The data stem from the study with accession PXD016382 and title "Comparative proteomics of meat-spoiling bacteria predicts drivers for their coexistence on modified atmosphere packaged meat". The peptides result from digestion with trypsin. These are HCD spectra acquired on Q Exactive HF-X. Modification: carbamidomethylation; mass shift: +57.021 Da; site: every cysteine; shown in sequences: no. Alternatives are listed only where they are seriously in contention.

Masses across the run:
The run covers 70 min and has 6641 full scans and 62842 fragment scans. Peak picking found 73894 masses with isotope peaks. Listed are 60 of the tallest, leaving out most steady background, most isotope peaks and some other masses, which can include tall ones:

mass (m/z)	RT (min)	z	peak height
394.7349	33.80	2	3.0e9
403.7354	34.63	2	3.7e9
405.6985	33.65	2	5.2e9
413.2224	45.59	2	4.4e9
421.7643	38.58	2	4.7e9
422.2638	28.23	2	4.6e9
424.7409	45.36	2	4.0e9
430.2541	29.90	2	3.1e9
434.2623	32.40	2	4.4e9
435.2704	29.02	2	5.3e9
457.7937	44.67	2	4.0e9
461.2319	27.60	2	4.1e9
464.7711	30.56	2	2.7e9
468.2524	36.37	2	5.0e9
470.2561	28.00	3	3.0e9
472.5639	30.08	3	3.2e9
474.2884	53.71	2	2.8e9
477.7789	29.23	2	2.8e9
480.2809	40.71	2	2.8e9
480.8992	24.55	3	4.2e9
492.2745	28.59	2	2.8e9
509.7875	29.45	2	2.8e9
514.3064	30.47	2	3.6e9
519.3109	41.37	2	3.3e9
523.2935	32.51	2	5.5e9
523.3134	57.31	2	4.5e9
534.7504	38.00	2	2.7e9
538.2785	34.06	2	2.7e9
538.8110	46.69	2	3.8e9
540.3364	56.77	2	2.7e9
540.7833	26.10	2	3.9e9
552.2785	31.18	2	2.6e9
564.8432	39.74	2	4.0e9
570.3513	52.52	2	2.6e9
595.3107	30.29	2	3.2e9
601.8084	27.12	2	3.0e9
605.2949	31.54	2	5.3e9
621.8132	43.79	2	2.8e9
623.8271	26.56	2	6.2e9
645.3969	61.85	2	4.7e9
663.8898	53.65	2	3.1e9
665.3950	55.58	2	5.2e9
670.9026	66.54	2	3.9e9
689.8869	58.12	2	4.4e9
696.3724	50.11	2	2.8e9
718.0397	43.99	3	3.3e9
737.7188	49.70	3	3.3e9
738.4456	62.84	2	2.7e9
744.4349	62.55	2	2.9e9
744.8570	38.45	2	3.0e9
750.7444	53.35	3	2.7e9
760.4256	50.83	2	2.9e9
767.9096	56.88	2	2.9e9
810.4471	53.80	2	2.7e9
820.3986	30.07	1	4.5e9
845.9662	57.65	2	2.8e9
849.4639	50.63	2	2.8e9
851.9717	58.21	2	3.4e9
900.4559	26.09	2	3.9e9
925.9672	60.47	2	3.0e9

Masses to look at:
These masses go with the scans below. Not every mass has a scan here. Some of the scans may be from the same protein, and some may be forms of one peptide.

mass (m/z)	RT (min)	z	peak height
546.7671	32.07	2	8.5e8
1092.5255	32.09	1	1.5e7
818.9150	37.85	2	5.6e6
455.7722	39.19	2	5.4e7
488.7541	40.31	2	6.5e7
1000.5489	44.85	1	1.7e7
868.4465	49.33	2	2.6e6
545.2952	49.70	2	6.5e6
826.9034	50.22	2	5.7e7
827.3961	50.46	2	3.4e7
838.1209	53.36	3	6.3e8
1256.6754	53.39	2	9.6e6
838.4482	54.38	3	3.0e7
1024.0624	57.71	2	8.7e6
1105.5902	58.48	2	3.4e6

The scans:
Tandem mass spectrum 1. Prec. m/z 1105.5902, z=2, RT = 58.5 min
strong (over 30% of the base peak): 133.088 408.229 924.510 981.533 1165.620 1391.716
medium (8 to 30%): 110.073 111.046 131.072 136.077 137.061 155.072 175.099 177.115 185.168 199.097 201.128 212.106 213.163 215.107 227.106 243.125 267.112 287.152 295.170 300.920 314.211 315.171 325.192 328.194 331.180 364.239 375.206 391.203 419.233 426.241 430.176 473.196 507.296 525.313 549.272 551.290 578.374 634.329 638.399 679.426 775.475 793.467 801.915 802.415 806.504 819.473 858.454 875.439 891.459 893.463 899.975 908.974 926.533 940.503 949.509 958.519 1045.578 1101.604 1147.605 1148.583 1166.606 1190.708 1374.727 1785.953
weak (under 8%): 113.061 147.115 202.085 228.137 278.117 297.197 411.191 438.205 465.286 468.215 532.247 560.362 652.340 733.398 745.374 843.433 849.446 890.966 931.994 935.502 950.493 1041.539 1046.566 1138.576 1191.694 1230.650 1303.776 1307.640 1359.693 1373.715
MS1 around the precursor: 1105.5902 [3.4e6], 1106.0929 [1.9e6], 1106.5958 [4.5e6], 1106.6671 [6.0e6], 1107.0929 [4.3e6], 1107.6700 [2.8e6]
Interpretation: ILHTLTNMGPSPEPNLTVLY
Confidence: 99%
Explained peaks: 1391.716 -> b13; 924.510 -> b8; 1165.620 -> b11; 981.533 -> b9; 295.170 -> y2; 325.192 -> internal PNL; 899.975 -> b17-H2O 2+; 949.509 -> b18-H2O 2+; 858.454 -> b16 2+; 551.290 -> internal PEPNL; 1147.605 -> b11-H2O; 819.473 -> y7; 426.241 -> internal PNLT; 793.467 -> b7; 525.313 -> internal PNLTV; 908.974 -> b17 2+; 679.426 -> b6; 578.374 -> b5; 638.399 -> internal PNLTVL; 802.415 -> b15 2+ iso1; 1045.578 -> y9; 1148.583 -> b11-NH3; 110.073 -> imm. H; 958.519 -> b18 2+; 364.239 -> b3; 1374.727 -> b13-H2O iso1; 136.077 -> imm. Y; 314.211 -> internal LTV; 801.915 -> b15 2+; 560.362 -> b5-H2O; 465.286 -> b4; 1373.715 -> b13-H2O; 652.340 -> internal PEPNLT; 849.446 -> b16-H2O 2+; 411.191 -> internal PSPE; 438.205 -> internal PEPN

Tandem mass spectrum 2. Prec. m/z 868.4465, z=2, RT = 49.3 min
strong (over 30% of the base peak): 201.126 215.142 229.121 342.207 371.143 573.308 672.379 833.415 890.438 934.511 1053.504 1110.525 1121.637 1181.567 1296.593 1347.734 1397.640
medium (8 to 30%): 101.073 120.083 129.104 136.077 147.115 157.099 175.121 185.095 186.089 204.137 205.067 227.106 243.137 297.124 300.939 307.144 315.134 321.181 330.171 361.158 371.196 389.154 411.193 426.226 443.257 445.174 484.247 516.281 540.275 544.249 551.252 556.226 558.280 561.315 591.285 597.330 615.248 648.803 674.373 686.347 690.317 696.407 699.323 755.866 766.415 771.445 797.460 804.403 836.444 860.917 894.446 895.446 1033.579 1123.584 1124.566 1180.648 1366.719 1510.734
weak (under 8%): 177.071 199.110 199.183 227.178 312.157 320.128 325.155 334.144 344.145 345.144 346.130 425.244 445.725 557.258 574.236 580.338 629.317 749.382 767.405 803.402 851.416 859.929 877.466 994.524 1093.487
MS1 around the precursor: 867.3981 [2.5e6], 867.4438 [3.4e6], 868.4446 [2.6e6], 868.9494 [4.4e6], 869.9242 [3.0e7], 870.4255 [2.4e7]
Interpretation: M[+15.9949]GPSPEPNLTVLYSSK
Confidence: 90%
Explained peaks: 1121.637 -> y10; 1347.734 -> y12; 371.143 -> b4-H2O; 321.181 -> y3; 389.154 -> b4; 766.415 -> y14 2+; 484.247 -> y4; 597.330 -> y5; 361.158 -> a4; 674.373 -> y12 2+; 205.067 -> b2; 136.077 -> imm. Y; 836.444 -> precursor-CH4SO 2+; 615.248 -> b6; 129.104 -> y1-H2O; 147.115 -> y1; 551.252 -> b6-CH4SO; 696.407 -> y6; 325.155 -> b4-CH4SO; 859.929 -> precursor-NH3 2+; 177.071 -> a2

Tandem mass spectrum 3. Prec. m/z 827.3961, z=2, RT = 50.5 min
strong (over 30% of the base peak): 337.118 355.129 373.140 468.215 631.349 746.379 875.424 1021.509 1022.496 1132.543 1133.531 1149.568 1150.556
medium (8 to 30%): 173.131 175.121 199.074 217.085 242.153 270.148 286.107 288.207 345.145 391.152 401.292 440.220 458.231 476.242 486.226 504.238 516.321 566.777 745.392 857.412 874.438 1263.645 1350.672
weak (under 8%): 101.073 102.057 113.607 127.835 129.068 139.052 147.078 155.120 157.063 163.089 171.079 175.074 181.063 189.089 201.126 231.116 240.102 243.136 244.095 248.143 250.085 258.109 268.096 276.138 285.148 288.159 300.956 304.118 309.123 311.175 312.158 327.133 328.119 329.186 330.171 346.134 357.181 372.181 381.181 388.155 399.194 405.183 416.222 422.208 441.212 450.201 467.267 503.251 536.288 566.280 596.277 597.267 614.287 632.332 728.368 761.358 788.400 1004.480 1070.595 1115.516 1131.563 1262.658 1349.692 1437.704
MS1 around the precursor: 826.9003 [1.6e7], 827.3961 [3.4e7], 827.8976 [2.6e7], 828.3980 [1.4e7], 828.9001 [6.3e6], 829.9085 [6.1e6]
Interpretation: ESSSIQFEN[+0.9840]DDLLR
Confidence: 98%
Explained peaks: 1022.496 -> y8; 1150.556 -> y9; 373.140 -> b4-H2O; 746.379 -> y6; 875.424 -> y7; 1133.531 -> y9-NH3; 631.349 -> y5; 1132.543 -> y9-H2O; 486.226 -> b5-H2O; 516.321 -> y4; 175.121 -> y1; 401.292 -> y3; 286.107 -> b3-H2O; 1263.645 -> y10; 476.242 -> a5; 391.152 -> b4; 242.153 -> internal IQ; 199.074 -> b2-H2O; 270.148 -> internal SSI-H2O; 288.207 -> y2; 1350.672 -> y11; 217.085 -> b2; 173.131 -> internal SI-CO; 566.777 -> y9-H2O 2+; 857.412 -> y7-H2O; 504.238 -> b5; 201.126 -> internal SI; 329.186 -> internal SIQ; 102.057 -> a1; 189.089 -> a2; 304.118 -> b3; 614.287 -> b6-H2O; 101.073 -> imm. Q; 147.078 -> internal SS-CO; 157.063 -> internal SS-H2O; 276.138 -> internal QF; 1437.704 -> y12; 175.074 -> internal SS; 405.183 -> internal QFE; 761.358 -> b7-H2O; 311.175 -> internal SIQ-H2O; 728.368 -> y6-H2O; 248.143 -> internal QF-CO; 416.222 -> internal SSIQ; 1004.480 -> y8-H2O; 288.159 -> internal SSI

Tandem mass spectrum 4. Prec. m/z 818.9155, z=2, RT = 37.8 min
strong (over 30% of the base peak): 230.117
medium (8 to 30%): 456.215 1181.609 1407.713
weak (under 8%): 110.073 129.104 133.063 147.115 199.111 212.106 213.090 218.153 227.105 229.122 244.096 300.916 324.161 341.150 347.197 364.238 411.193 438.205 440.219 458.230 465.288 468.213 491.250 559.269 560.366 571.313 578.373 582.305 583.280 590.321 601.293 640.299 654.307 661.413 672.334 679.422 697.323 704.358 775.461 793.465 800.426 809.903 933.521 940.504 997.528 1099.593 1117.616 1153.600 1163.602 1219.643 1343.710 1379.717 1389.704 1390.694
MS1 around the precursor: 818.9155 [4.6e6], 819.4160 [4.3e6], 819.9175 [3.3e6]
Compared with scan 1, the neutral mass is about 573.35 Da lighter. Recurring here: scan 1's b3, b4, b5, b6 and b7.
Interpretation: ILHTLTNM[+15.9949]GPSPEPN
Confidence: 99%
Explained peaks: 230.117 -> y2; 1407.713 -> b13; 456.215 -> y4; 1181.609 -> b11; 1163.602 -> b11-H2O; 213.090 -> y2-NH3; 227.105 -> internal PE; 133.063 -> y1; 1343.710 -> b13-CH4SO; 940.504 -> b8; 997.528 -> b9; 438.205 -> y4-H2O; 578.373 -> b5; 465.288 -> b4; 697.323 -> y7; 679.422 -> b6; 793.465 -> b7; 364.238 -> b3; 1379.717 -> a13; 640.299 -> y6; 324.161 -> internal PEP; 560.366 -> b5-H2O; 1390.694 -> b13-NH3; 1117.616 -> b11-CH4SO; 110.073 -> imm. H; 775.461 -> b7-H2O; 582.305 -> b11-H2O 2+; 661.413 -> b6-H2O; 411.193 -> internal PSPE; 199.111 -> internal PE-CO; 212.106 -> y2-H2O; 1389.704 -> b13-H2O; 809.903 -> precursor-H2O 2+; 933.521 -> b9-CH4SO; 704.358 -> b13 2+; 341.150 -> y3-H2O

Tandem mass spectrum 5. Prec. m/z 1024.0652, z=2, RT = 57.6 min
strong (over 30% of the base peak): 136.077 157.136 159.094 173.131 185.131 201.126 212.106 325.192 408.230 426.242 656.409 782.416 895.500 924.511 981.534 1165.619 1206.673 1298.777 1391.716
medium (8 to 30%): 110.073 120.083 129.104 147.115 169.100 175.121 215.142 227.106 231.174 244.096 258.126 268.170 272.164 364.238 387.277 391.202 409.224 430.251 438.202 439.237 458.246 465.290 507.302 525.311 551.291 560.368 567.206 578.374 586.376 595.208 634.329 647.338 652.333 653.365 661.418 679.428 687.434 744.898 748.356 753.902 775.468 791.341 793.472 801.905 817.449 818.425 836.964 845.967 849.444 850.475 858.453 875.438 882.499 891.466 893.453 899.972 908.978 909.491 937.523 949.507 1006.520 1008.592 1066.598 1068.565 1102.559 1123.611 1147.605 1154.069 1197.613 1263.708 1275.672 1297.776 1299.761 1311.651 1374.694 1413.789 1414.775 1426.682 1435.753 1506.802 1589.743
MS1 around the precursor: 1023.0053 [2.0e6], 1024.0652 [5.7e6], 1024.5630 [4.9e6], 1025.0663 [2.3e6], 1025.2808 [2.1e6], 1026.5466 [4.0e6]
Relative to scan 1, this peptide measures about 163.05 Da lighter. Shared peaks include scan 1's b7, b8, b9, b11, b13, b15 2+, b16 2+ and b17 2+. Moved by the same mass: that scan's y7 to 656.409 (y6 here).
Interpretation: ILHTLTNMGPSPEPNLTVL
Confidence: 99%
Explained peaks: 1391.716 -> b13; 924.511 -> b8; 1165.619 -> b11; 325.192 -> internal PNL; 656.409 -> y6; 981.534 -> b9; 426.242 -> internal PNLT; 1147.605 -> b11-H2O; 858.453 -> b16 2+; 551.291 -> internal PEPNL; 793.472 -> b7; 525.311 -> internal PNLTV; 899.972 -> b17-H2O 2+; 364.238 -> b3; 882.499 -> y8; 578.374 -> b5; 231.174 -> y2; 465.290 -> b4; 679.428 -> b6; 1374.694 -> b13-NH3; 949.507 -> b18-H2O 2+; 438.202 -> internal PEPN; 908.978 -> b17 2+; 110.073 -> imm. H; 1123.611 -> y11; 560.368 -> b5-H2O; 801.905 -> b15 2+; 1066.598 -> y10; 661.418 -> b6-H2O; 849.444 -> b16-H2O 2+; 744.898 -> b14 2+

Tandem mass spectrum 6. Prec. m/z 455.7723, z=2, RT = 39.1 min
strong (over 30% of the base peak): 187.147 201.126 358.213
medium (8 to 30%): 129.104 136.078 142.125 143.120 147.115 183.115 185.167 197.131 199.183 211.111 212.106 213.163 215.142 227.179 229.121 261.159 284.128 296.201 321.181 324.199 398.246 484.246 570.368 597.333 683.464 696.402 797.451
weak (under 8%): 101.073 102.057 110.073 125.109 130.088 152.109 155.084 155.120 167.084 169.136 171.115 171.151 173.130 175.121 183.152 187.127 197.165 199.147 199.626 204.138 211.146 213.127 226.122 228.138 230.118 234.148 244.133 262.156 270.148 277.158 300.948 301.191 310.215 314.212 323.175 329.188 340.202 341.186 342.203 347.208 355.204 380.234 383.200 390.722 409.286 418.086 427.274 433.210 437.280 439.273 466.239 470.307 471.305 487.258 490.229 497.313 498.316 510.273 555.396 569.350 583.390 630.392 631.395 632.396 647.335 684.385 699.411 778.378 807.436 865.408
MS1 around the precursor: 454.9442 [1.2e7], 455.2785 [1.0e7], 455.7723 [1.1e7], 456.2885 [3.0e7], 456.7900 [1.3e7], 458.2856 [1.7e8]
Against scan 2, the neutral mass is about 825.35 Da lighter. Recurring here: that scan's y1, y3, y4, y5 and y6.
Interpretation: LTVLYSSK
Confidence: 99%
Explained peaks: 187.147 -> a2; 696.402 -> y6; 597.333 -> y5; 136.078 -> imm. Y; 484.246 -> y4; 797.451 -> y7; 129.104 -> y1-H2O; 215.142 -> b2; 321.181 -> y3; 197.131 -> b2-H2O; 147.115 -> y1; 296.201 -> b3-H2O; 234.148 -> y2; 130.088 -> y1-NH3; 409.286 -> b4-H2O; 314.212 -> b3; 466.239 -> y4-H2O

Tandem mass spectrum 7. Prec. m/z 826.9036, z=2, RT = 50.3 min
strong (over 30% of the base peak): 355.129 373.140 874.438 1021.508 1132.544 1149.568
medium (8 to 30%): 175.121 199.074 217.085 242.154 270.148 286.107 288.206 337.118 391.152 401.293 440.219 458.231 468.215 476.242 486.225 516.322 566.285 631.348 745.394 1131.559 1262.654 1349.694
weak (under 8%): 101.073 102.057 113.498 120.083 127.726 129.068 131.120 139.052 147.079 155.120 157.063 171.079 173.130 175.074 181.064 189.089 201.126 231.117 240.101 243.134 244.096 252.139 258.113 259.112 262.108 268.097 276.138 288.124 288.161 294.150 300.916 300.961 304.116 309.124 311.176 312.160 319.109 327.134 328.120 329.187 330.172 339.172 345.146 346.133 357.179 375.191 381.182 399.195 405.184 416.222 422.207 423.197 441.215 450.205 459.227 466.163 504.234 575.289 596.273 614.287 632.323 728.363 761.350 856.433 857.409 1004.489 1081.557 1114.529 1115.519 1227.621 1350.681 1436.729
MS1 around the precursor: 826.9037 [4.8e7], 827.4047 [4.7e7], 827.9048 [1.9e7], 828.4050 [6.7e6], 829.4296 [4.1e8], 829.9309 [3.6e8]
Against scan 3, the neutral mass is about 0.99 Da lighter. Shared peaks include that scan's b3, b4, b5, y1, y2, y3, y4 and y5. Shifted by that mass: that scan's y6 to 745.394, y7 to 874.438, y8 to 1021.508, y9 to 1149.568, y10 to 1262.654.
Interpretation: ESSSIQFENDDLLR
Confidence: 99%
Explained peaks: 1021.508 -> y8; 1149.568 -> y9; 874.438 -> y7; 373.140 -> b4-H2O; 1132.544 -> y9-NH3; 745.394 -> y6; 486.225 -> b5-H2O; 175.121 -> y1; 1262.654 -> y10; 1131.559 -> y9-H2O; 401.293 -> y3; 516.322 -> y4; 286.107 -> b3-H2O; 476.242 -> a5; 391.152 -> b4; 566.285 -> y9-H2O 2+; 1349.694 -> y11; 242.154 -> internal IQ; 288.206 -> y2; 631.348 -> y5; 199.074 -> b2-H2O; 217.085 -> b2; 270.148 -> internal SSI-H2O; 173.130 -> internal SI-CO; 201.126 -> internal SI; 102.057 -> a1; 504.234 -> b5; 614.287 -> b6-H2O; 856.433 -> y7-H2O; 189.089 -> a2; 244.096 -> internal EN; 329.187 -> internal SIQ; 304.116 -> b3; 147.079 -> internal SS-CO; 857.409 -> y7-NH3; 175.074 -> internal SS; 1436.729 -> y12; 101.073 -> imm. Q; 761.350 -> b7-H2O; 157.063 -> internal SS-H2O; 728.363 -> y6-NH3; 575.289 -> y9 2+; 276.138 -> internal QF; 405.184 -> internal QFE; 1004.489 -> y8-NH3; 288.161 -> internal SSI; 375.191 -> internal SSSI; 416.222 -> internal SSIQ; 311.176 -> internal SIQ-H2O; 120.083 -> imm. F; 262.108 -> internal SSS

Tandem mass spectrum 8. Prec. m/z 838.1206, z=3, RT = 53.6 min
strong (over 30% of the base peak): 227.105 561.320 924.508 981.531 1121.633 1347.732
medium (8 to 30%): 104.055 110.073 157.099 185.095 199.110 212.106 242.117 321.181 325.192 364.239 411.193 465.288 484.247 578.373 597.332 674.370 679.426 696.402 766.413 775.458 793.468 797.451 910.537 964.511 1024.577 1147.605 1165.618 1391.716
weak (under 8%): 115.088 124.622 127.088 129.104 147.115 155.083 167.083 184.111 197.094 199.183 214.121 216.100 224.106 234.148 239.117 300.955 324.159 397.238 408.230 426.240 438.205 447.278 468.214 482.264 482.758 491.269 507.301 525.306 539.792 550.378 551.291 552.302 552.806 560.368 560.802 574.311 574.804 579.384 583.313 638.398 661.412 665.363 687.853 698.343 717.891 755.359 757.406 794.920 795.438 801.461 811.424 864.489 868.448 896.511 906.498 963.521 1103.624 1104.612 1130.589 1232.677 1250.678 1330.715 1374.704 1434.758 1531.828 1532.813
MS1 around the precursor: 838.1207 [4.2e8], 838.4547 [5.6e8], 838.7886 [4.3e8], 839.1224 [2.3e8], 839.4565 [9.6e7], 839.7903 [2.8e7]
Relative to scan 1, the neutral mass is about 302.17 Da heavier. Recurring here: that scan's b4, b5, b6, b7, b8, b9, b11 and b13. Moved by the same mass: that scan's y2 to 597.332 (y5 here), y7 to 1121.633 (y10 here), y9 to 1347.732 (y12 here).
Interpretation: ILHTLTNMGPSPEPNLTVLYSSK
Confidence: 99%
Explained peaks: 1121.633 -> y10; 561.320 -> y10 2+; 227.105 -> internal PE; 981.531 -> b9; 1347.732 -> y12; 924.508 -> b8; 674.370 -> y12 2+; 199.110 -> internal PE-CO; 797.451 -> y7; 597.332 -> y5; 1165.618 -> b11; 321.181 -> y3; 212.106 -> internal PN; 793.468 -> b7; 484.247 -> y4; 157.099 -> internal PS-CO; 364.239 -> b3; 185.095 -> internal PS; 696.402 -> y6; 1147.605 -> b11-H2O; 465.288 -> b4; 910.537 -> y8; 578.373 -> b5; 242.117 -> internal GPS; 325.192 -> internal PNL; 1391.716 -> b13; 104.055 -> imm. M; 1024.577 -> y9; 766.413 -> y14 2+; 775.458 -> b7-H2O; 964.511 -> b9-NH3; 679.426 -> b6; 110.073 -> imm. H; 411.193 -> internal PSPE; 963.521 -> b9-H2O; 1250.678 -> y11; 234.148 -> y2; 560.368 -> b5-H2O; 552.806 -> y10-NH3 2+; 224.106 -> internal GPS-H2O; 1434.758 -> y13; 665.363 -> y12-H2O 2+; 661.412 -> b6-H2O; 167.083 -> internal PS-H2O; 155.083 -> internal GP; 491.269 -> b9 2+; 574.311 -> b11-H2O 2+; 906.498 -> b8-H2O; 574.804 -> b11-NH3 2+; 147.115 -> y1; 551.291 -> internal PEPNL; 1232.677 -> y11-H2O; 426.240 -> internal PNLT; 638.398 -> internal PNLTVL; 525.306 -> internal PNLTV; 482.758 -> b9-NH3 2+; 1531.828 -> y14; 1104.612 -> y10-NH3; 447.278 -> b4-H2O; 717.891 -> y13 2+; 583.313 -> b11 2+; 199.183 -> a2; 794.920 -> y15 2+; 896.511 -> a8; 127.088 -> internal GP-CO; 539.792 -> b10 2+; 239.117 -> internal HT; 1103.624 -> y10-H2O; 184.111 -> internal PN-CO; 482.264 -> b9-H2O 2+; 550.378 -> a5; 397.238 -> b7 2+; 129.104 -> y1-H2O; 216.100 -> internal TN; 1330.715 -> y12-NH3; 757.406 -> y14-H2O 2+; 324.159 -> internal PEP; 687.853 -> b13-NH3 2+; 438.205 -> internal PEPN

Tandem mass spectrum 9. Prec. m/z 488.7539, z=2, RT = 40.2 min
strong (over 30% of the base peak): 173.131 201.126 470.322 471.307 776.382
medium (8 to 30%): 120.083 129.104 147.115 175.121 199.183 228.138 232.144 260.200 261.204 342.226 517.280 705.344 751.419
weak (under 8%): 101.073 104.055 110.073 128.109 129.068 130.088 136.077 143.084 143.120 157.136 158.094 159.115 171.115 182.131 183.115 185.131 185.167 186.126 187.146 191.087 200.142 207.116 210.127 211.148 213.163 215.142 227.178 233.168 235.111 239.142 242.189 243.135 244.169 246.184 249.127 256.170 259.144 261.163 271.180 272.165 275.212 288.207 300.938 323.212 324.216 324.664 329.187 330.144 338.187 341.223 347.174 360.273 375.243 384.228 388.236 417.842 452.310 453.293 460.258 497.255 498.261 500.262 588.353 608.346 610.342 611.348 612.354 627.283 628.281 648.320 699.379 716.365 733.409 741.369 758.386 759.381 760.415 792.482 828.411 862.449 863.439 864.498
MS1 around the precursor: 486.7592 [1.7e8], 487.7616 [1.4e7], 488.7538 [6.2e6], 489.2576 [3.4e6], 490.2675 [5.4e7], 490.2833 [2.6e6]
Interpretation: SIAGMGLDGR
Confidence: 99%
Explained peaks: 173.131 -> a2; 776.382 -> y8; 201.126 -> b2; 705.344 -> y7; 232.144 -> y2; 517.280 -> y5; 175.121 -> y1; 648.320 -> y6; 104.055 -> imm. M; 157.136 -> internal IA-CO; 460.258 -> y4; 272.165 -> b3; 185.131 -> internal IA; 158.094 -> y1-NH3; 347.174 -> y3; 183.115 -> b2-H2O; 244.169 -> a3; 329.187 -> b4; 143.120 -> internal GL-CO; 171.115 -> internal GL; 259.144 -> y5 2+; 324.664 -> y6 2+; 330.144 -> y3-NH3; 101.073 -> internal AG-CO; 129.068 -> internal AG

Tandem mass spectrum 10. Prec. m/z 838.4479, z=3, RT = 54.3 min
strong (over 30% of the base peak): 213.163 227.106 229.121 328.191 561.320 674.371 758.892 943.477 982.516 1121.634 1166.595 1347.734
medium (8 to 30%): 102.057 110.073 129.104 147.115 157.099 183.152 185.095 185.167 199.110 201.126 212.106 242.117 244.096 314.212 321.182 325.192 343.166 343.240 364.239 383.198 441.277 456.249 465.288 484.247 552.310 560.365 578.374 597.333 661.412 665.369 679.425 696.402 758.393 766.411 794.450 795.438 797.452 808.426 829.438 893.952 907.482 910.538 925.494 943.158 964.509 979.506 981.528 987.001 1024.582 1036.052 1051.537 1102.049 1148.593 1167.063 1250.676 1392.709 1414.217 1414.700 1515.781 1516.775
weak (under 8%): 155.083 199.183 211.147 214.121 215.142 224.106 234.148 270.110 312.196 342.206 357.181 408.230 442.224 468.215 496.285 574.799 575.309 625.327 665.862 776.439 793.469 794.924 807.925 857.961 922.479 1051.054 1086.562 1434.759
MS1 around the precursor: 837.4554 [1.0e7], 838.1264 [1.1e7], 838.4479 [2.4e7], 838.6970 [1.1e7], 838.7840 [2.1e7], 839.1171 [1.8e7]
Compared with scan 8, this peptide measures about 0.98 Da heavier. Shared peaks include scan 8's y10, y10 2+, y11, y12, y12 2+, y13, y14 2+ and y15 2+. Shifted by that mass: that scan's b7 to 794.450, b8 to 925.494, b9 to 982.516, b11 to 1166.595, b13 to 1392.709.
Interpretation: ILHTLTN[+0.9840]MGPSPEPNLTVLYSSK
Confidence: 99%
Explained peaks: 1121.634 -> y10; 561.320 -> y10 2+; 227.106 -> internal PE; 1347.734 -> y12; 213.163 -> internal VL; 1166.595 -> b11; 982.516 -> b9; 674.371 -> y12 2+; 199.110 -> internal PE-CO; 925.494 -> b8; 185.167 -> internal VL-CO; 797.452 -> y7; 597.333 -> y5; 212.106 -> internal PN; 129.104 -> y1-H2O; 484.247 -> y4; 321.182 -> y3; 1148.593 -> b11-H2O; 201.126 -> internal TV; 1392.709 -> b13; 794.450 -> b7; 696.402 -> y6; 147.115 -> y1; 364.239 -> b3; 157.099 -> internal PS-CO; 679.425 -> b6; 910.538 -> y8; 314.212 -> internal LTV; 578.374 -> b5; 242.117 -> internal GPS; 1024.582 -> y9; 465.288 -> b4; 661.412 -> b6-H2O; 185.095 -> internal PS; 907.482 -> b8-H2O; 325.192 -> internal PNL; 766.411 -> y14 2+; 110.073 -> imm. H; 964.509 -> b9-H2O; 560.365 -> b5-H2O; 1250.676 -> y11; 665.369 -> y12-H2O 2+; 102.057 -> imm. E; 552.310 -> y10-H2O 2+; 776.439 -> b7-H2O; 155.083 -> internal GP; 224.106 -> internal GPS-H2O; 1434.759 -> y13; 234.148 -> y2; 574.799 -> b11-H2O 2+; 665.862 -> y12-NH3 2+; 199.183 -> a2; 215.142 -> internal TL; 794.924 -> y15 2+

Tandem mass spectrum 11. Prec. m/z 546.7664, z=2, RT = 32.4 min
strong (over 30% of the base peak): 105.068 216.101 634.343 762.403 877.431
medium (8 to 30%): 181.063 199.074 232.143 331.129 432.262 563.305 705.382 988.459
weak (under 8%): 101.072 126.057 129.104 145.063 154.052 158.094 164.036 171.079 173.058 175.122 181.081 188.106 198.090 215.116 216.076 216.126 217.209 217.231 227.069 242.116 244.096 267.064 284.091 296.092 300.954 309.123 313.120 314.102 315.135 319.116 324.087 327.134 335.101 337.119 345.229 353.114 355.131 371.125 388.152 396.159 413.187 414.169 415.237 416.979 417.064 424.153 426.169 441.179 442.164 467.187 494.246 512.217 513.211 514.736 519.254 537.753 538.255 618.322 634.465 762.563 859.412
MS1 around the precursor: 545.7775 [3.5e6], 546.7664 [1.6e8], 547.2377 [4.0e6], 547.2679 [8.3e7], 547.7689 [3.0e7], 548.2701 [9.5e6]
Interpretation: SQN[+0.9840]GAAMSIGR
Confidence: 99%
Explained peaks: 877.431 -> y9; 216.101 -> b2; 634.343 -> y6; 762.403 -> y8; 563.305 -> y5; 432.262 -> y4; 705.382 -> y7; 199.074 -> b2-NH3; 232.143 -> y2; 331.129 -> b3; 988.459 -> y10-NH3; 244.096 -> internal QN[+0.9840]; 314.102 -> b3-NH3; 494.246 -> y10-H2O 2+; 175.122 -> y1; 198.090 -> b2-H2O; 345.229 -> y3; 188.106 -> a2; 371.125 -> b4-NH3; 173.058 -> internal N[+0.9840]G; 315.135 -> internal N[+0.9840]GAA; 313.120 -> b3-H2O; 441.179 -> b5-H2O; 215.116 -> y2-NH3; 512.217 -> b6-H2O; 442.164 -> b5-NH3; 538.255 -> precursor-NH3 2+; 388.152 -> b4; 101.072 -> imm. Q; 145.063 -> internal N[+0.9840]G-CO; 415.237 -> y4-NH3; 158.094 -> y1-NH3

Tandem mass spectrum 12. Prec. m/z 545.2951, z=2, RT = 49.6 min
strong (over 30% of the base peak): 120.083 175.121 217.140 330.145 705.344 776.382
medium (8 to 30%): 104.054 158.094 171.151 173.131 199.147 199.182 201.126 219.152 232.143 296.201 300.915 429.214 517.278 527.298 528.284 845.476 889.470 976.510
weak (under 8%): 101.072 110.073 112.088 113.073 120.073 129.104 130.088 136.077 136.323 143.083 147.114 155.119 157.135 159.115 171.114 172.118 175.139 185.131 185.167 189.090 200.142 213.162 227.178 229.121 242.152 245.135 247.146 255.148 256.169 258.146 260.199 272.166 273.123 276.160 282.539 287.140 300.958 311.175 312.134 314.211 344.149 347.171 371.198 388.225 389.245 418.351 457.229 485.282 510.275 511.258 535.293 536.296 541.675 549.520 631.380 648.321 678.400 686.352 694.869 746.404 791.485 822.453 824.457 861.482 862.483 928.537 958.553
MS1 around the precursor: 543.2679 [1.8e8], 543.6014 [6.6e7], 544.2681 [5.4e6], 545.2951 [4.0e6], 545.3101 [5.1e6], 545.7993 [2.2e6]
Compared with scan 9, this peptide measures about 113.08 Da heavier. The peaks in common include that scan's y1, y2, y3, y5, y6, y7 and y8. Moved by the same mass: scan 9's b2 to 314.211 (b3 here).
Interpretation: LSIAGMGLDGR
Confidence: 99%
Explained peaks: 175.121 -> y1; 776.382 -> y8; 705.344 -> y7; 330.145 -> y3-NH3; 232.143 -> y2; 201.126 -> b2; 296.201 -> b3-H2O; 517.278 -> y5; 173.131 -> a2; 158.094 -> y1-NH3; 889.470 -> y9; 104.054 -> imm. M; 648.321 -> y6; 314.211 -> b3; 347.171 -> y3; 185.131 -> internal IA; 536.296 -> precursor-H2O 2+; 157.135 -> internal IA-CO; 112.088 -> imm. R-NH3; 242.152 -> internal IAG; 272.166 -> internal SIA; 229.121 -> internal LD; 171.114 -> internal GL

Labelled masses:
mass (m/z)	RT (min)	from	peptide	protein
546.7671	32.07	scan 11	SQN[+0.9840]GAAMSIGR	pflB
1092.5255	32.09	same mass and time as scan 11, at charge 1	SQN[+0.9840]GAAMSIGR	pflB
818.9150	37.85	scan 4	ILHTLTNM[+15.9949]GPSPEPN	pflB
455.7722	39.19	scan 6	LTVLYSSK	pflB
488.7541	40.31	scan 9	SIAGMGLDGR	pflB
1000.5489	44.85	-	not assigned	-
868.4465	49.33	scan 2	M[+15.9949]GPSPEPNLTVLYSSK	pflB
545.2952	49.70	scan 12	LSIAGMGLDGR	pflB
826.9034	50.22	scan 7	ESSSIQFENDDLLR	pflB
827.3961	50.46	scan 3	ESSSIQFEN[+0.9840]DDLLR	pflB
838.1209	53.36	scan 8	ILHTLTNMGPSPEPNLTVLYSSK	pflB
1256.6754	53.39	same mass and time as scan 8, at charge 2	ILHTLTNMGPSPEPNLTVLYSSK	pflB
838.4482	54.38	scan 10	ILHTLTN[+0.9840]MGPSPEPNLTVLYSSK	pflB
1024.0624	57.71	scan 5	ILHTLTNMGPSPEPNLTVL	pflB
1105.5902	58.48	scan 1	ILHTLTNMGPSPEPNLTVLY	pflB

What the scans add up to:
- Scans 1, 2, 3, 4, 5, 6, 7, 8, 9, 10, 11 and 12: 10 peptides of Formate acetyltransferase (pflB, A0AAW9KBM5). These scans cover residues 257-267, 325-335, 345-367 and 382-395 of its 748 residues.